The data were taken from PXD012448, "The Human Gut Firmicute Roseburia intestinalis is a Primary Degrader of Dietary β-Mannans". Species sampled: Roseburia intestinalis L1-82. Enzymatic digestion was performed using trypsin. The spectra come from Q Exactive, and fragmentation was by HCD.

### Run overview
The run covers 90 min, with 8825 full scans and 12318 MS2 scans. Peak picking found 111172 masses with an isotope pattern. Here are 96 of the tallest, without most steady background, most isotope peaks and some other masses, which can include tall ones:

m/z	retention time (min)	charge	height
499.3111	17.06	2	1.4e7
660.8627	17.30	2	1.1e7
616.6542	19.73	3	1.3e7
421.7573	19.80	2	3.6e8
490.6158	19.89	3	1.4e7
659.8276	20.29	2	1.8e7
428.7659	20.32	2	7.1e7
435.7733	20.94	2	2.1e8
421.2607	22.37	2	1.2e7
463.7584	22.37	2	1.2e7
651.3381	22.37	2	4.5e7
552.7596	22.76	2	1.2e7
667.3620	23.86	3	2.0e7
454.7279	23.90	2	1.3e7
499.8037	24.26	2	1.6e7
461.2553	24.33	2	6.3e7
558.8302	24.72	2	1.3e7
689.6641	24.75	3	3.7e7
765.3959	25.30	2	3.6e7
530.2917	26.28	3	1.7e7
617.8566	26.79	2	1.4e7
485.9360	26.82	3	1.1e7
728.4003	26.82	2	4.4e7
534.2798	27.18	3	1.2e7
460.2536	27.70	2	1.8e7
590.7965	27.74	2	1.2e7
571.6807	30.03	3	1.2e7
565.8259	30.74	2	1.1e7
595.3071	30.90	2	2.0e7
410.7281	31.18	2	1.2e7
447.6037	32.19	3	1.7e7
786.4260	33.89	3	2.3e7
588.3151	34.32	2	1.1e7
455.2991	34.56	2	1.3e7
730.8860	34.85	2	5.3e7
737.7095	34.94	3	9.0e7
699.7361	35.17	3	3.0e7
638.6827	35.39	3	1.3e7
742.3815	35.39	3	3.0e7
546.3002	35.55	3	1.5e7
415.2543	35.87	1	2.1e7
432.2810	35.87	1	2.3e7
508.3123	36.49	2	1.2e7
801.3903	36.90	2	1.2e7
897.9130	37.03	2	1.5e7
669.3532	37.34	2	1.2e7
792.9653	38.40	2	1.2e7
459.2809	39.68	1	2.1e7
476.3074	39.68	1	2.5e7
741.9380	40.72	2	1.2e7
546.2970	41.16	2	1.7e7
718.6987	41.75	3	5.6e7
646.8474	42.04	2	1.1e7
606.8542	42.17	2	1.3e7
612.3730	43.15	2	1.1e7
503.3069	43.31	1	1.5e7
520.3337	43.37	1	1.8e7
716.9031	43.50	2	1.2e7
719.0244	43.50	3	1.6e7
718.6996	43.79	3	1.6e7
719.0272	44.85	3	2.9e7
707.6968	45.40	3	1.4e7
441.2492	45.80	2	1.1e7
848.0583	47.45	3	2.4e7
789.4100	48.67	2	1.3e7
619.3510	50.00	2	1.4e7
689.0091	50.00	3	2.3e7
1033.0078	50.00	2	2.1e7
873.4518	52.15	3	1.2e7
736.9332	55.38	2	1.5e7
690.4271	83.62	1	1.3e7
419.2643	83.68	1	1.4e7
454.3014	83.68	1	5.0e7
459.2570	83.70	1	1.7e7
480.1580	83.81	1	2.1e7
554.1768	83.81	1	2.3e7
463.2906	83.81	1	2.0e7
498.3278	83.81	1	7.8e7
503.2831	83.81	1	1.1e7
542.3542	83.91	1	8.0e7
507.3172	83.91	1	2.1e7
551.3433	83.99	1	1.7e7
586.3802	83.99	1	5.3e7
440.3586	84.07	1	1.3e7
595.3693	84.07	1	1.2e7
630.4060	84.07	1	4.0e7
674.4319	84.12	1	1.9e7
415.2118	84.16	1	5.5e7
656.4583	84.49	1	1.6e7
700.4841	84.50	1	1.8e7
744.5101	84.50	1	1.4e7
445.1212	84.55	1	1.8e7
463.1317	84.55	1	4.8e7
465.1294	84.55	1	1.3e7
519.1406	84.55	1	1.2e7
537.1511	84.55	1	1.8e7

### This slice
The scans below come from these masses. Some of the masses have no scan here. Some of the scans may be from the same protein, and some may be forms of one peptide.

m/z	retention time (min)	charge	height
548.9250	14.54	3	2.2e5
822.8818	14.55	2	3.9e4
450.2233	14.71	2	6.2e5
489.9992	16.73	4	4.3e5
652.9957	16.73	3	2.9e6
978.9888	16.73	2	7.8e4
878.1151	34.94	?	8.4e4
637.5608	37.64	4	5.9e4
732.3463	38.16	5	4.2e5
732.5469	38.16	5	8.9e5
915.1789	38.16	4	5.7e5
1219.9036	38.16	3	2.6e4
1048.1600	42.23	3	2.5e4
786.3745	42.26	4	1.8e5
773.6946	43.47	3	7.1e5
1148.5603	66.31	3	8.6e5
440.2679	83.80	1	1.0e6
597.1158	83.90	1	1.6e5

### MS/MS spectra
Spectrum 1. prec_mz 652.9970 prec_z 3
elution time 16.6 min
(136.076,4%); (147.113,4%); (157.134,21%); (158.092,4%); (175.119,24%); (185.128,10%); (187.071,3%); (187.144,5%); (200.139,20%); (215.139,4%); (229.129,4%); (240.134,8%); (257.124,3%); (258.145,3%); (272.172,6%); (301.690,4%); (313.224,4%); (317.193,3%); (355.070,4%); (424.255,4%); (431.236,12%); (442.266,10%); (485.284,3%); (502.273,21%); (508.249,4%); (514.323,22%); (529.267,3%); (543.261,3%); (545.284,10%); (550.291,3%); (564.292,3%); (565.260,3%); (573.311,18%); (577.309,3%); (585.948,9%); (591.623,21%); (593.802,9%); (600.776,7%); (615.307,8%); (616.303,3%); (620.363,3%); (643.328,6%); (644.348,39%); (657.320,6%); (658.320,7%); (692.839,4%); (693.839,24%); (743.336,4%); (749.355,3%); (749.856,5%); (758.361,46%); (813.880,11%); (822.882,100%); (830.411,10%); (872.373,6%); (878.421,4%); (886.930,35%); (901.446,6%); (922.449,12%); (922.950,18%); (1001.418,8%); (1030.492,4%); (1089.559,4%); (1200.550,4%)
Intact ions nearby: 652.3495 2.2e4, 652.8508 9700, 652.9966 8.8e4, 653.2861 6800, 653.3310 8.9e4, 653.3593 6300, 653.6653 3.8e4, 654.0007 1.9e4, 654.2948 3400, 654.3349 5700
Assignment: LAKEEAEREAADAAANAAR
Confidence: 99%
Protein: Gamma-DL-glutamyl hydrolase (pgdS, C7G5B1)
Fragment matches: 175.12 is y1, 317.19 is y3, 431.24 is y4, 502.27 is y5, 573.31 is y6, 644.35 is y7, 830.41 is y9, 901.45 is y10, 1030.49 is y11, 593.80 is y12(2+), 658.32 is y13(2+), 693.84 is y14(2+), 758.36 is y15(2+), 822.88 is y16(2+), 886.93 is y17(2+), 591.62 is y17(3+), 922.45 is y18(2+), 185.13 is b2, 313.22 is b3, 442.27 is b4, 564.29 is b10(2+), 657.32 is b12(2+), 692.84 is b13(2+), 158.09 is y1-NH3, 229.13 is y2-NH3, 749.36 is y15-H2O(2+), 813.88 is y16-H2O(2+), 878.42 is y17-NH3(2+), 424.26 is b4-H2O, 157.13 is a2, 187.07 is int(AD), 200.14 is int(AK), 240.13 is int(KE-H2O), 257.12 is int(AAN), 258.15 is int(KE), 749.86 is y15-H2O(2+) iso1, 922.95 is y18(2+) iso1

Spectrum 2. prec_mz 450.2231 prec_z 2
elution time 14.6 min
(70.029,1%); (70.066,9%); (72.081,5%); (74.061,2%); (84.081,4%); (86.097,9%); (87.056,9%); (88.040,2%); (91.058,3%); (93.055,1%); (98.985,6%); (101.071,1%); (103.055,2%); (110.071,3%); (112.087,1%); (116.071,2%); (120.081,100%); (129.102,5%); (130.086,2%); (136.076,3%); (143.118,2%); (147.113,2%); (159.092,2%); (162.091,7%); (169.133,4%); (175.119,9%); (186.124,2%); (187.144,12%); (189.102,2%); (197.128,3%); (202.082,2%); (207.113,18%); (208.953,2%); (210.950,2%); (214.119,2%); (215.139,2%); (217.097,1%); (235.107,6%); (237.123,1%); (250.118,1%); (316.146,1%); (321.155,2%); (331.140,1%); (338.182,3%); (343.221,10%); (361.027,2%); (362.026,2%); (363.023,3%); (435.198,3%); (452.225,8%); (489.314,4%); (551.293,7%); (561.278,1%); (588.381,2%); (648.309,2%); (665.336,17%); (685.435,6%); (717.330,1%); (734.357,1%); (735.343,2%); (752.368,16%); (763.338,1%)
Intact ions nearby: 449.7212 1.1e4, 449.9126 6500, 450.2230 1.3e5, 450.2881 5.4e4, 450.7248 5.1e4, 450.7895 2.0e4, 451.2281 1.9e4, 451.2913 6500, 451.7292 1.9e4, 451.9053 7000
Assignment: FSNVNYR
Confidence: 99%
Protein: Gamma-DL-glutamyl hydrolase (pgdS, C7G5B1)
Fragment matches: 175.12 is y1, 338.18 is y2, 452.23 is y3, 551.29 is y4, 665.34 is y5, 752.37 is y6, 235.11 is b2, 435.20 is y3-NH3, 648.31 is y5-NH3, 734.36 is y6-H2O, 735.34 is y6-NH3, 217.10 is b2-H2O, 331.14 is b3-H2O, 207.11 is a2, 321.16 is a3, 186.12 is int(NV-CO), 202.08 is int(SN), 214.12 is int(NV), 72.08 is V immonium, 87.06 is N immonium, 112.09 is R-NH3 immonium, 120.08 is F immonium, 136.08 is Y immonium

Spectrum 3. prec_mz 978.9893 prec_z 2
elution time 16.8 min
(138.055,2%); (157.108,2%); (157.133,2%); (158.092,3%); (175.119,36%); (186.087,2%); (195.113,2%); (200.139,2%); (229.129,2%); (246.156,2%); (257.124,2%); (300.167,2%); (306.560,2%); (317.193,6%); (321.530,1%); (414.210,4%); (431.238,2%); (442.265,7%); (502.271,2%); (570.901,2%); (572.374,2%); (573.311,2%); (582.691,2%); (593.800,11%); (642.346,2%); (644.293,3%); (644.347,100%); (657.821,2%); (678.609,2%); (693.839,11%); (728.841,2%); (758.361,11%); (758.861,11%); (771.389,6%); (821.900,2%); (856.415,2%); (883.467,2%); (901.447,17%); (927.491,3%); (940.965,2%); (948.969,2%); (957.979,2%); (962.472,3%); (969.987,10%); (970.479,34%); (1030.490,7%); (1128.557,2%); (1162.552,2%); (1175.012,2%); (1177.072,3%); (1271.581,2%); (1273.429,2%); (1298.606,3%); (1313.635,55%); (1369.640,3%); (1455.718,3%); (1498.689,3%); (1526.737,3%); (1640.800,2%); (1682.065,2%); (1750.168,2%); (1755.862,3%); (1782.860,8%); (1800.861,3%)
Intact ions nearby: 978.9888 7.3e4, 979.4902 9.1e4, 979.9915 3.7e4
The same neutral mass as scan 1, at another charge and at about the same time. The peaks in common include that scan's y5, y6, y7, y10, y11, y12(2+), y14(2+) and y15(2+).
Assignment: LAKEEAEREAADAAANAAR
Confidence: 99%
Protein: Gamma-DL-glutamyl hydrolase (pgdS, C7G5B1)
Fragment matches: 175.12 is y1, 246.16 is y2, 317.19 is y3, 431.24 is y4, 502.27 is y5, 573.31 is y6, 644.35 is y7, 901.45 is y10, 1030.49 is y11, 593.80 is y12(2+), 693.84 is y14(2+), 758.36 is y15(2+), 442.27 is b4, 642.35 is b6, 771.39 is b7, 927.49 is b8, 1313.64 is b12, 1455.72 is b14, 1526.74 is b15, 1640.80 is b16, 856.42 is b17(2+), 1782.86 is b18, 157.11 is y1-H2O, 158.09 is y1-NH3, 229.13 is y2-NH3, 300.17 is y3-NH3, 414.21 is y4-NH3, 1298.61 is y13-NH3, 1369.64 is y14-NH3, 1498.69 is y15-NH3, 157.13 is a2, 969.99 is precursor-H2O(2+), 970.48 is precursor-NH3(2+), 186.09 is int(AN), 200.14 is int(AK), 257.12 is int(AAN), 758.86 is y15(2+) iso1

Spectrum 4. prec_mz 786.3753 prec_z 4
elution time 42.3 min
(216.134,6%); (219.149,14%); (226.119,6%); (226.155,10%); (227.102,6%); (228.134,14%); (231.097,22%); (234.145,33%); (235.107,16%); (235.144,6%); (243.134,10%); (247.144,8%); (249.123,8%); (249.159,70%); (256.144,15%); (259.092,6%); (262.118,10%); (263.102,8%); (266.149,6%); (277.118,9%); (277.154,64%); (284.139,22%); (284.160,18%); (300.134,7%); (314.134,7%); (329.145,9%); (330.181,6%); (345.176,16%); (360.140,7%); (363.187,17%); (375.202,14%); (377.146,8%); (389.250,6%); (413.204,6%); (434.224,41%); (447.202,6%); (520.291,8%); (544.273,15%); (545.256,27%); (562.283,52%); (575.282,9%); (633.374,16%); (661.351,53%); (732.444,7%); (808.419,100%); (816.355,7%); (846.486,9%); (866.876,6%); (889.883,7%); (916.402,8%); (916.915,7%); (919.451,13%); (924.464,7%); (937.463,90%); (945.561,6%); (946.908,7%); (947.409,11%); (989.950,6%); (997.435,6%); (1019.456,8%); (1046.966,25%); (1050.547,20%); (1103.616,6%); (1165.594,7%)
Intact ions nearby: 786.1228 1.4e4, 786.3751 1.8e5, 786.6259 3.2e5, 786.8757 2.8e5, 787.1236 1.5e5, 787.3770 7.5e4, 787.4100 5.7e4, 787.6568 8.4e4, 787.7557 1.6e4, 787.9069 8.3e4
Assignment: VTTEEGDGWVHKDYVDFNIEFVQAESK
Confidence: 90%
Protein: Gamma-DL-glutamyl hydrolase (pgdS, C7G5B1)
Fragment matches: 234.15 is y2, 363.19 is y3, 434.22 is y4, 562.28 is y5, 661.35 is y6, 808.42 is y7, 937.46 is y8, 1050.55 is y9, 916.40 is b16(2+), 989.95 is b17(2+), 1046.97 is b18(2+), 216.13 is y2-H2O, 345.18 is y3-H2O, 544.27 is y5-H2O, 545.26 is y5-NH3, 919.45 is y8-H2O, 284.16 is b3-H2O, 413.20 is b4-H2O, 219.15 is int(FV-CO), 228.13 is int(NI), 231.10 is int(TE), 235.11 is int(DF-CO), 243.13 is int(IE), 247.14 is int(FV), 249.12 is int(EF-CO), 259.09 is int(EE), 262.12 is int(FN), 263.10 is int(DF), 277.12 is int(EF), 329.15 is int(QAE), 360.14 is int(TEE), 375.20 is int(FNI), 377.15 is int(DFN)
Probable co-eluting peptide: LYVPWYESPKPEFTGM(ox)TGTVNVLMNKK (4+), giving 277.15 is b2, 389.25 is y3, 520.29 is y4, 633.37 is y5, 732.44 is y6, 846.49 is y7, 945.56 is y8

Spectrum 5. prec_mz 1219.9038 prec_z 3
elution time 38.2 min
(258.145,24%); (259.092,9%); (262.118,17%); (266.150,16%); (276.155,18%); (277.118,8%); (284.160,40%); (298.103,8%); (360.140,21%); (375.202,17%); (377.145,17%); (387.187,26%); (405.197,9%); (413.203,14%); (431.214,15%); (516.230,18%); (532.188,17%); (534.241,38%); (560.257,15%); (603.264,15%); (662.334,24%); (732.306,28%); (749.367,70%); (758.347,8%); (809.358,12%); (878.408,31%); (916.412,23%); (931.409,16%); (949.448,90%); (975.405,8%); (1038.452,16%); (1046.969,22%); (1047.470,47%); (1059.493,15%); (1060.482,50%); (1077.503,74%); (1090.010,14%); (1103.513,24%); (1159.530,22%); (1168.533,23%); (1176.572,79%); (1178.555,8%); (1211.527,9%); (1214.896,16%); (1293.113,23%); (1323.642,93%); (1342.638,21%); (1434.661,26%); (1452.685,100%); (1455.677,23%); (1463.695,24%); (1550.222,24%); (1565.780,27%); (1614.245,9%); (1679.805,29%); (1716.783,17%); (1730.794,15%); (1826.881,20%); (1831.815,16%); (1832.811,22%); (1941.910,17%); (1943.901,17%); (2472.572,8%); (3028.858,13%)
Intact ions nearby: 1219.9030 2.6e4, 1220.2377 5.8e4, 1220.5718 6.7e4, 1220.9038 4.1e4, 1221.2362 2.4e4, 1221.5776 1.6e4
Against scan 4, this peptide measures about 515.22 Da heavier. Recurring here: that scan's b16(2+) and b18(2+). Shifted by that mass: that scan's y2 to 749.37 (y6 here), y3 to 878.41 (y7 here), y4 to 949.45 (y8 here), y5 to 1077.50 (y9 here), y6 to 1176.57 (y10 here).
Assignment: VTTEEGDGWVHKDYVDFNIEFVQAESKEEEK
Confidence: 99%
Protein: Gamma-DL-glutamyl hydrolase (pgdS, C7G5B1)
Fragment matches: 276.16 is y2, 405.20 is y3, 534.24 is y4, 662.33 is y5, 749.37 is y6, 878.41 is y7, 949.45 is y8, 1077.50 is y9, 1176.57 is y10, 1323.64 is y11, 1452.69 is y12, 1565.78 is y13, 1679.81 is y14, 1826.88 is y15, 1941.91 is y16, 1463.70 is y24(2+), 1614.25 is y27(2+), 431.21 is b4, 560.26 is b5, 732.31 is b7, 975.41 is b9, 1211.53 is b11, 809.36 is b14(2+), 1716.78 is b15, 1831.82 is b16, 916.41 is b16(2+), 1046.97 is b18(2+), 1103.51 is b19(2+), 258.15 is y2-H2O, 387.19 is y3-H2O, 516.23 is y4-H2O, 1059.49 is y9-H2O, 1060.48 is y9-NH3, 1434.66 is y12-H2O, 284.16 is b3-H2O, 413.20 is b4-H2O, 1038.45 is b18-NH3(2+), 259.09 is int(EE), 262.12 is int(FN), 277.12 is int(EF), 360.14 is int(TEE), 375.20 is int(FNI), 377.15 is int(DFN), 1047.47 is b18(2+) iso1, 1832.81 is b16 iso1

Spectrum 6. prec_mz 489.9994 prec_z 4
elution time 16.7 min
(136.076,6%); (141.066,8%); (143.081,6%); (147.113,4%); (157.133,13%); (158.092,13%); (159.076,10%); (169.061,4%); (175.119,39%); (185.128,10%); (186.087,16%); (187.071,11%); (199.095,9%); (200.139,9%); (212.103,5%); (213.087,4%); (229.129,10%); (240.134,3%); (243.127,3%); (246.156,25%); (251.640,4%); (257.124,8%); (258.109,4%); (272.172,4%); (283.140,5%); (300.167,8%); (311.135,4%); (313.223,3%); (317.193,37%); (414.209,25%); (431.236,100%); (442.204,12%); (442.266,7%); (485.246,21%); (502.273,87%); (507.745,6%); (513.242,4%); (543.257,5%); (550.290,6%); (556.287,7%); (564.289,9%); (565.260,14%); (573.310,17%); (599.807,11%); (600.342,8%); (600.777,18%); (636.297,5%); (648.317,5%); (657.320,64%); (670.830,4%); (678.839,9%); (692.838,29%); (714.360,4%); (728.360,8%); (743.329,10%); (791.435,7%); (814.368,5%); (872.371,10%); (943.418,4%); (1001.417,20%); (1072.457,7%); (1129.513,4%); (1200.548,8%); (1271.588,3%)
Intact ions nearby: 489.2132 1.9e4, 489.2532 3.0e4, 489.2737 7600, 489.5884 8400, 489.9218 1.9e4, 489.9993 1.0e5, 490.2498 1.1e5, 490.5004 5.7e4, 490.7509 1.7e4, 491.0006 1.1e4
Same neutral mass as scan 1, in a different charge state and at about the same time. The peaks in common include scan 1's b10(2+), b12(2+), b13(2+), y1, y3, y4, y5 and y6.
Assignment: LAKEEAEREAADAAANAAR
Confidence: 99%
Protein: Gamma-DL-glutamyl hydrolase (pgdS, C7G5B1)
Fragment matches: 175.12 is y1, 246.16 is y2, 317.19 is y3, 431.24 is y4, 502.27 is y5, 251.64 is y5(2+), 573.31 is y6, 185.13 is b2, 313.22 is b3, 442.27 is b4, 564.29 is b10(2+), 599.81 is b11(2+), 657.32 is b12(2+), 692.84 is b13(2+), 728.36 is b14(2+), 158.09 is y1-NH3, 229.13 is y2-NH3, 300.17 is y3-NH3, 414.21 is y4-NH3, 485.25 is y5-NH3, 243.13 is y5-NH3(2+), 556.29 is y6-NH3, 814.37 is y16-NH3(2+), 648.32 is b12-H2O(2+), 157.13 is a2, 143.08 is int(AA), 159.08 is int(AD-CO), 186.09 is int(AN), 187.07 is int(AD), 200.14 is int(AK), 257.12 is int(AAN), 258.11 is int(AAD)

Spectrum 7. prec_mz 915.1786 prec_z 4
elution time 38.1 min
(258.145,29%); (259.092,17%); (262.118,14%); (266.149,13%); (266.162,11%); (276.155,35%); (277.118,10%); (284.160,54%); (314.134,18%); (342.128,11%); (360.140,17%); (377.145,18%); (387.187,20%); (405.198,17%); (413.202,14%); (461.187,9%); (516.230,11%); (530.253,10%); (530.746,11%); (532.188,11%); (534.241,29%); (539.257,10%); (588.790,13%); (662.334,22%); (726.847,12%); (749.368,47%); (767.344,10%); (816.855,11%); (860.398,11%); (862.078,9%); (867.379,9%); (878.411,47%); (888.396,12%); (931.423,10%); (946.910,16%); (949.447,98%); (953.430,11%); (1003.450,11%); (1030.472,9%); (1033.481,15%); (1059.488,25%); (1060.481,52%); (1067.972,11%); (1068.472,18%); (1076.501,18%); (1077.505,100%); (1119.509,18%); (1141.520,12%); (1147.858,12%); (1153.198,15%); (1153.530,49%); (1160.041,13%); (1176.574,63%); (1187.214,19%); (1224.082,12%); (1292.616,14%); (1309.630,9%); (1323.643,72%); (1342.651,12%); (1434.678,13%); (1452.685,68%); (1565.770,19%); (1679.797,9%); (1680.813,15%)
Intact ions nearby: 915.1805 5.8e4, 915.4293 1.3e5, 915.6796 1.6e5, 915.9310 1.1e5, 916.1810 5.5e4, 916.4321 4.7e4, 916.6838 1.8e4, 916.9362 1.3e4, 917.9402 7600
Same neutral mass as scan 5, in a different charge state and at about the same time. Recurring here: that scan's y6, y7, y8, y9, y10, y11, y12 and y13.
Assignment: VTTEEGDGWVHKDYVDFNIEFVQAESKEEEK
Confidence: 99%
Protein: Gamma-DL-glutamyl hydrolase (pgdS, C7G5B1)
Fragment matches: 276.16 is y2, 405.20 is y3, 534.24 is y4, 662.33 is y5, 749.37 is y6, 878.41 is y7, 949.45 is y8, 1077.51 is y9, 539.26 is y9(2+), 1176.57 is y10, 588.79 is y10(2+), 1323.64 is y11, 1452.69 is y12, 726.85 is y12(2+), 1565.77 is y13, 1160.04 is y19(2+), 1224.08 is y20(2+), 1292.62 is y21(2+), 862.08 is y21(3+), 1033.48 is y26(3+), 1076.50 is y27(3+), 1119.51 is y28(3+), 1153.20 is y29(3+), 258.15 is y2-H2O, 387.19 is y3-H2O, 516.23 is y4-H2O, 860.40 is y7-H2O, 1059.49 is y9-H2O, 1060.48 is y9-NH3, 530.25 is y9-H2O(2+), 530.75 is y9-NH3(2+), 1434.68 is y12-H2O, 284.16 is b3-H2O, 413.20 is b4-H2O, 259.09 is int(EE), 262.12 is int(FN), 266.16 is int(HK), 277.12 is int(EF), 342.13 is int(TEE-H2O), 360.14 is int(TEE), 377.15 is int(DFN), 461.19 is int(TTEE), 1153.53 is y29(3+) iso1

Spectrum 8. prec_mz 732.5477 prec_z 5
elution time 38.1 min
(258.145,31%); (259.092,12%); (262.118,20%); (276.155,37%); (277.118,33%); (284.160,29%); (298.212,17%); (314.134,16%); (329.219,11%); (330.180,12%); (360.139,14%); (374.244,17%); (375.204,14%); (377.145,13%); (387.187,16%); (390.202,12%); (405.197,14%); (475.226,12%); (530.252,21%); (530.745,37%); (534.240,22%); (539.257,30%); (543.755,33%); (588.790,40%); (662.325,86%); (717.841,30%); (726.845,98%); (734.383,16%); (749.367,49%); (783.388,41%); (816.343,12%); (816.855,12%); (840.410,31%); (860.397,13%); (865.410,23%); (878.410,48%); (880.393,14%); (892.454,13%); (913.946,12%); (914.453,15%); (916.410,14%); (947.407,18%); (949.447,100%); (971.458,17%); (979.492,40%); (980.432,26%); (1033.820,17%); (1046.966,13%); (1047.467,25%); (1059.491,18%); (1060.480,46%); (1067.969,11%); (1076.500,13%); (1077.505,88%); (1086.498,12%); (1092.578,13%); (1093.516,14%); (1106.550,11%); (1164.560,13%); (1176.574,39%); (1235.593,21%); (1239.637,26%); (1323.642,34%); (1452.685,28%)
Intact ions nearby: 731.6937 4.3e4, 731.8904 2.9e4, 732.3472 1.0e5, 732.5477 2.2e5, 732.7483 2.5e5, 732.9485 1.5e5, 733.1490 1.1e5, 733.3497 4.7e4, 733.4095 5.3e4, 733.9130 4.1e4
Assignment: VTTEEGDGWVHKDYVDFNIEFVQAESKEEEK at M+1
Confidence: 99%
Protein: Gamma-DL-glutamyl hydrolase (pgdS, C7G5B1)
Fragment matches: 276.16 is y2, 405.20 is y3, 534.24 is y4, 749.37 is y6, 878.41 is y7, 949.45 is y8, 475.23 is y8(2+), 1077.51 is y9, 539.26 is y9(2+), 1176.57 is y10, 588.79 is y10(2+), 1323.64 is y11, 1452.69 is y12, 726.85 is y12(2+), 783.39 is y13(2+), 840.41 is y14(2+), 913.95 is y15(2+), 971.46 is y16(2+), 1076.50 is y27(3+), 916.41 is b16(2+), 1046.97 is b18(2+), 258.15 is y2-H2O, 387.19 is y3-H2O, 860.40 is y7-H2O, 1059.49 is y9-H2O, 1060.48 is y9-NH3, 530.25 is y9-H2O(2+), 530.75 is y9-NH3(2+), 717.84 is y12-H2O(2+), 1093.52 is y18-H2O(2+), 284.16 is b3-H2O, 259.09 is int(EE), 262.12 is int(FN), 277.12 is int(EF), 360.14 is int(TEE), 375.20 is int(FNI), 377.15 is int(DFN), 390.20 is int(IEF), 914.45 is y15(2+) iso1, 1047.47 is b18(2+) iso1

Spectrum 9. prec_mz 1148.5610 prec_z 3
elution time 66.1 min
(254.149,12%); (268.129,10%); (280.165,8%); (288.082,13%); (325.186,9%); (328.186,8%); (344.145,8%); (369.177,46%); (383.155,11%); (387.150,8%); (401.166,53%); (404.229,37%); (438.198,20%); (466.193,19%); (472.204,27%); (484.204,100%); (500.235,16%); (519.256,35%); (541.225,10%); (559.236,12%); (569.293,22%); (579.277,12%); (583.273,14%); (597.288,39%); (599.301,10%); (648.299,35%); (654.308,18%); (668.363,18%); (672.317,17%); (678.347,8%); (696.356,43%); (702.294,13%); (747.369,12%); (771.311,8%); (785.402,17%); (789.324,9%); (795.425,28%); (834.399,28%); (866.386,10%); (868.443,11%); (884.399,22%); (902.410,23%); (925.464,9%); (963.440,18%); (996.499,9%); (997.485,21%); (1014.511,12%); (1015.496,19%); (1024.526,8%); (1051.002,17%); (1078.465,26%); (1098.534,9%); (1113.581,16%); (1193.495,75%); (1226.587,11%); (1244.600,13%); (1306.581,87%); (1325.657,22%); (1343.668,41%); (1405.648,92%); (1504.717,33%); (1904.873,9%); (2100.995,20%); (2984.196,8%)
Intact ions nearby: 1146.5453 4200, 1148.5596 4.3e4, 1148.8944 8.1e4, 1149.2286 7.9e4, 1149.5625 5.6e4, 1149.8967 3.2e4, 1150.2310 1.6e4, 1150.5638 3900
Assignment: TEPSTDASILTQVPVGDDLVVIDDESVEDWAK
Confidence: 99%
Protein: Gamma-DL-glutamyl hydrolase (pgdS, C7G5B1)
Fragment matches: 404.23 is y3, 519.26 is y4, 648.30 is y5, 747.37 is y6, 834.40 is y7, 963.44 is y8, 1078.47 is y9, 1193.50 is y10, 1306.58 is y11, 1405.65 is y12, 1504.72 is y13, 1904.87 is y17, 2101.00 is y19, 1051.00 is y19(2+), 702.29 is b7, 789.32 is b8, 902.41 is b9, 1015.50 is b10, 1244.60 is b12, 1343.67 is b13, 771.31 is b8-H2O, 884.40 is b9-H2O, 997.49 is b10-H2O, 1098.53 is b11-H2O, 1226.59 is b12-H2O, 1325.66 is b13-H2O, 254.15 is int(PVG), 288.08 is int(GDD), 325.19 is int(QVP), 328.19 is int(DLV), 344.15 is int(DDL), 369.18 is int(PVGD), 387.15 is int(VGDD), 401.17 is int(PSTD), 472.20 is int(PSTDA), 484.20 is int(PVGDD), 559.24 is int(PSTDAS), 597.29 is int(PVGDDL)

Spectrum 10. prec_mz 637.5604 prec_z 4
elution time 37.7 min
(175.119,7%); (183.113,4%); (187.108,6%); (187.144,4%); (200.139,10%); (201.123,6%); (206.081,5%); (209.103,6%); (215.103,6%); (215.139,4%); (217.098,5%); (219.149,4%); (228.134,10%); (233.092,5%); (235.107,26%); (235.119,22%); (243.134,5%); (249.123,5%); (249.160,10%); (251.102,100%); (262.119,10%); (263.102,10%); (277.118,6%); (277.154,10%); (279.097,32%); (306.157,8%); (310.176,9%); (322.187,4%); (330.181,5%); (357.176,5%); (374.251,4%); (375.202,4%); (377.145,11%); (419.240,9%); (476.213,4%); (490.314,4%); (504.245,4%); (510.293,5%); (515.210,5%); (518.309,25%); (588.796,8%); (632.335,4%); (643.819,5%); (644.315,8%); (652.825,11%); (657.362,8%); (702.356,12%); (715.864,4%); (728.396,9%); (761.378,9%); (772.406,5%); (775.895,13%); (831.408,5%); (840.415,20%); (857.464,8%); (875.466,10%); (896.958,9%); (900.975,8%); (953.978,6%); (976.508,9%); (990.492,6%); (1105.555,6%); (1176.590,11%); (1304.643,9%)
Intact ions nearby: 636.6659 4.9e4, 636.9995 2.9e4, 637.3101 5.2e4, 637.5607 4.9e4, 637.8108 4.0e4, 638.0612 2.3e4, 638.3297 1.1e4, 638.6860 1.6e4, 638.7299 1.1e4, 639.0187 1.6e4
Assignment: DYVDFNIEFVQAESKEEEKAR at M+1
Confidence: 99%
Protein: Gamma-DL-glutamyl hydrolase (pgdS, C7G5B1)
Fragment matches: 175.12 is y1, 374.25 is y3, 632.34 is y5, 761.38 is y6, 976.51 is y8, 1105.56 is y9, 1176.59 is y10, 588.80 is y10(2+), 1304.64 is y11, 652.83 is y11(2+), 702.36 is y12(2+), 775.90 is y13(2+), 840.42 is y14(2+), 896.96 is y15(2+), 953.98 is y16(2+), 279.10 is b2, 643.82 is y11-H2O(2+), 644.32 is y11-NH3(2+), 831.41 is y14-H2O(2+), 251.10 is a2, 187.11 is int(VD-CO), 200.14 is int(KA), 215.10 is int(VD), 215.14 is int(IE-CO), 228.13 is int(NI), 235.11 is int(DF-CO), 243.13 is int(IE), 249.12 is int(EF-CO), 262.12 is int(FN), 263.10 is int(DF), 277.12 is int(EF), 357.18 is int(NIE), 375.20 is int(FNI), 377.15 is int(DFN), 476.21 is int(VDFN), 504.25 is int(FNIE)

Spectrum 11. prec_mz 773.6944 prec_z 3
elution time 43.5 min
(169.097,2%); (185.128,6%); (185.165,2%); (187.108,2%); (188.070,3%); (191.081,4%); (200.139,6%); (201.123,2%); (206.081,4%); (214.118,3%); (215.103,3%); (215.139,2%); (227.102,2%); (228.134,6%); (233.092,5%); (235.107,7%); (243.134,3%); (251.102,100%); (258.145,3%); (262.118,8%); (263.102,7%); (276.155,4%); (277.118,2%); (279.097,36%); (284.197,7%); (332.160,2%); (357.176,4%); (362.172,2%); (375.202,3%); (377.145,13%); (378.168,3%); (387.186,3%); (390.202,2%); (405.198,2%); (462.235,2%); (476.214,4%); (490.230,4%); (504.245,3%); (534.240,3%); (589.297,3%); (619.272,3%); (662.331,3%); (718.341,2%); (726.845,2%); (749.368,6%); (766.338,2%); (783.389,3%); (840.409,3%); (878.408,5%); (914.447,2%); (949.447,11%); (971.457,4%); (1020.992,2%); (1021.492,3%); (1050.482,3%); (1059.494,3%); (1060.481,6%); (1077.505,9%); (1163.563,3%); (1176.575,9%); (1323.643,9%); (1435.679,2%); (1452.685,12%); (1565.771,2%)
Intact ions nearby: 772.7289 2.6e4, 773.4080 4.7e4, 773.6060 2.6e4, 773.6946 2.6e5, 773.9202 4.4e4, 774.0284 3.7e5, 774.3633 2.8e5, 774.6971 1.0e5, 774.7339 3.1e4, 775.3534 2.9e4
Against scan 7, this peptide measures about 1338.62 Da lighter. The peaks in common include scan 7's y7, y8, y9, y10, y11, y12, y12(2+) and y13.
Assignment: DYVDFNIEFVQAESKEEEK
Confidence: 99%
Protein: Gamma-DL-glutamyl hydrolase (pgdS, C7G5B1)
Fragment matches: 276.16 is y2, 405.20 is y3, 534.24 is y4, 662.33 is y5, 749.37 is y6, 878.41 is y7, 949.45 is y8, 1077.51 is y9, 1176.58 is y10, 1323.64 is y11, 1452.69 is y12, 726.85 is y12(2+), 1565.77 is y13, 783.39 is y13(2+), 840.41 is y14(2+), 971.46 is y16(2+), 1020.99 is y17(2+), 279.10 is b2, 378.17 is b3, 258.15 is y2-H2O, 387.19 is y3-H2O, 1059.49 is y9-H2O, 1060.48 is y9-NH3, 251.10 is a2, 187.11 is int(VD-CO), 200.14 is int(NI-CO), 215.10 is int(VD), 215.14 is int(IE-CO), 228.13 is int(NI), 235.11 is int(DF-CO), 243.13 is int(IE), 262.12 is int(FN), 263.10 is int(DF), 277.12 is int(EF), 357.18 is int(NIE), 362.17 is int(VDF), 375.20 is int(FNI), 377.15 is int(DFN), 390.20 is int(IEF), 476.21 is int(VDFN), 490.23 is int(DFNI), 504.25 is int(FNIE), 1021.49 is y17(2+) iso1

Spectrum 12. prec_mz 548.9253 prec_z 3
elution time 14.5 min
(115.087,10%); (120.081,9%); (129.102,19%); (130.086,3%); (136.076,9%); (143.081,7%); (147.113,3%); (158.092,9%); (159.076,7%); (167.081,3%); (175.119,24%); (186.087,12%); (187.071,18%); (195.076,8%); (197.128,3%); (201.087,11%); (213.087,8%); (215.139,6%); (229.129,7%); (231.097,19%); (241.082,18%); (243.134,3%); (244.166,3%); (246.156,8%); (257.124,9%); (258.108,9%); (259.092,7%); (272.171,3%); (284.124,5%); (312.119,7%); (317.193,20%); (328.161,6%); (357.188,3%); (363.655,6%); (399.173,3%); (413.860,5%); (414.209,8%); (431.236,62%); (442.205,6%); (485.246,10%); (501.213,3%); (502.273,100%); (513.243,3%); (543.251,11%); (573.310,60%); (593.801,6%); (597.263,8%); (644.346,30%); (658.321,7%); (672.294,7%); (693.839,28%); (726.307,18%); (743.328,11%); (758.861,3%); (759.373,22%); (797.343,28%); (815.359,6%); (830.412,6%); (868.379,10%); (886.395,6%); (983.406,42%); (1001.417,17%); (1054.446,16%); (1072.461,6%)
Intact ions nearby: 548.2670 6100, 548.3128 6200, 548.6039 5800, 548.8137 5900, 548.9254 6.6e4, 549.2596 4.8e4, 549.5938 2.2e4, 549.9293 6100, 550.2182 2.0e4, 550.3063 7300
Compared with scan 3, this peptide measures about 312.21 Da lighter. Recurring here: scan 3's y2, y3, y4, y5, y6, y7, y12(2+) and y14(2+). Moved by the same mass: scan 3's b12 to 1001.42 (b9 here).
Assignment: EEAEREAADAAANAAR
Confidence: 99%
Protein: Gamma-DL-glutamyl hydrolase (pgdS, C7G5B1)
Fragment matches: 175.12 is y1, 246.16 is y2, 317.19 is y3, 431.24 is y4, 502.27 is y5, 573.31 is y6, 644.35 is y7, 759.37 is y8, 830.41 is y9, 593.80 is y12(2+), 658.32 is y13(2+), 693.84 is y14(2+), 259.09 is b2, 815.36 is b7, 886.40 is b8, 1001.42 is b9, 501.21 is b9(2+), 1072.46 is b10, 158.09 is y1-NH3, 229.13 is y2-NH3, 414.21 is y4-NH3, 485.25 is y5-NH3, 241.08 is b2-H2O, 312.12 is b3-H2O, 597.26 is b5-H2O, 726.31 is b6-H2O, 363.66 is b6-H2O(2+), 797.34 is b7-H2O, 399.17 is b7-H2O(2+), 868.38 is b8-H2O, 983.41 is b9-H2O, 1054.45 is b10-H2O, 231.10 is a2, 543.25 is precursor-NH3(3+), 115.09 is int(AA-CO), 143.08 is int(AA), 159.08 is int(AD-CO), 186.09 is int(AN), 187.07 is int(AD), 201.09 is int(EA), 257.12 is int(AAN), 258.11 is int(AAD), 328.16 is int(AAAN), 357.19 is int(AER)

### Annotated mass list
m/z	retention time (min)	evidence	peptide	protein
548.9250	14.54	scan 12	EEAEREAADAAANAAR	pgdS
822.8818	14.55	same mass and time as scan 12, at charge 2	EEAEREAADAAANAAR	pgdS
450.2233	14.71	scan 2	FSNVNYR	pgdS
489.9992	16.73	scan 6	LAKEEAEREAADAAANAAR	pgdS
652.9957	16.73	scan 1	LAKEEAEREAADAAANAAR	pgdS
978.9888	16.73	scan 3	LAKEEAEREAADAAANAAR	pgdS
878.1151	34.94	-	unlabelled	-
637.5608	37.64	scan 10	DYVDFNIEFVQAESKEEEKAR at M+1	pgdS
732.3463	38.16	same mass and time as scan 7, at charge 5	VTTEEGDGWVHKDYVDFNIEFVQAESKEEEK	pgdS
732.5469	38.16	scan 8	VTTEEGDGWVHKDYVDFNIEFVQAESKEEEK at M+1	pgdS
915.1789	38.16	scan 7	VTTEEGDGWVHKDYVDFNIEFVQAESKEEEK	pgdS
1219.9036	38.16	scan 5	VTTEEGDGWVHKDYVDFNIEFVQAESKEEEK	pgdS
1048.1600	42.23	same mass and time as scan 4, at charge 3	VTTEEGDGWVHKDYVDFNIEFVQAESK	pgdS
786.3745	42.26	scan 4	VTTEEGDGWVHKDYVDFNIEFVQAESK	pgdS
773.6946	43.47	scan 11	DYVDFNIEFVQAESKEEEK	pgdS
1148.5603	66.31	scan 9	TEPSTDASILTQVPVGDDLVVIDDESVEDWAK	pgdS
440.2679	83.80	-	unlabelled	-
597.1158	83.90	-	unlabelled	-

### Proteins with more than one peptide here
- Scans 1, 2, 3, 4, 5, 6, 7, 8, 9, 10, 11 and 12: 8 peptides of Gamma-DL-glutamyl hydrolase (pgdS, C7G5B1). These scans cover residues 178-261 and 383-389 of its 398 residues.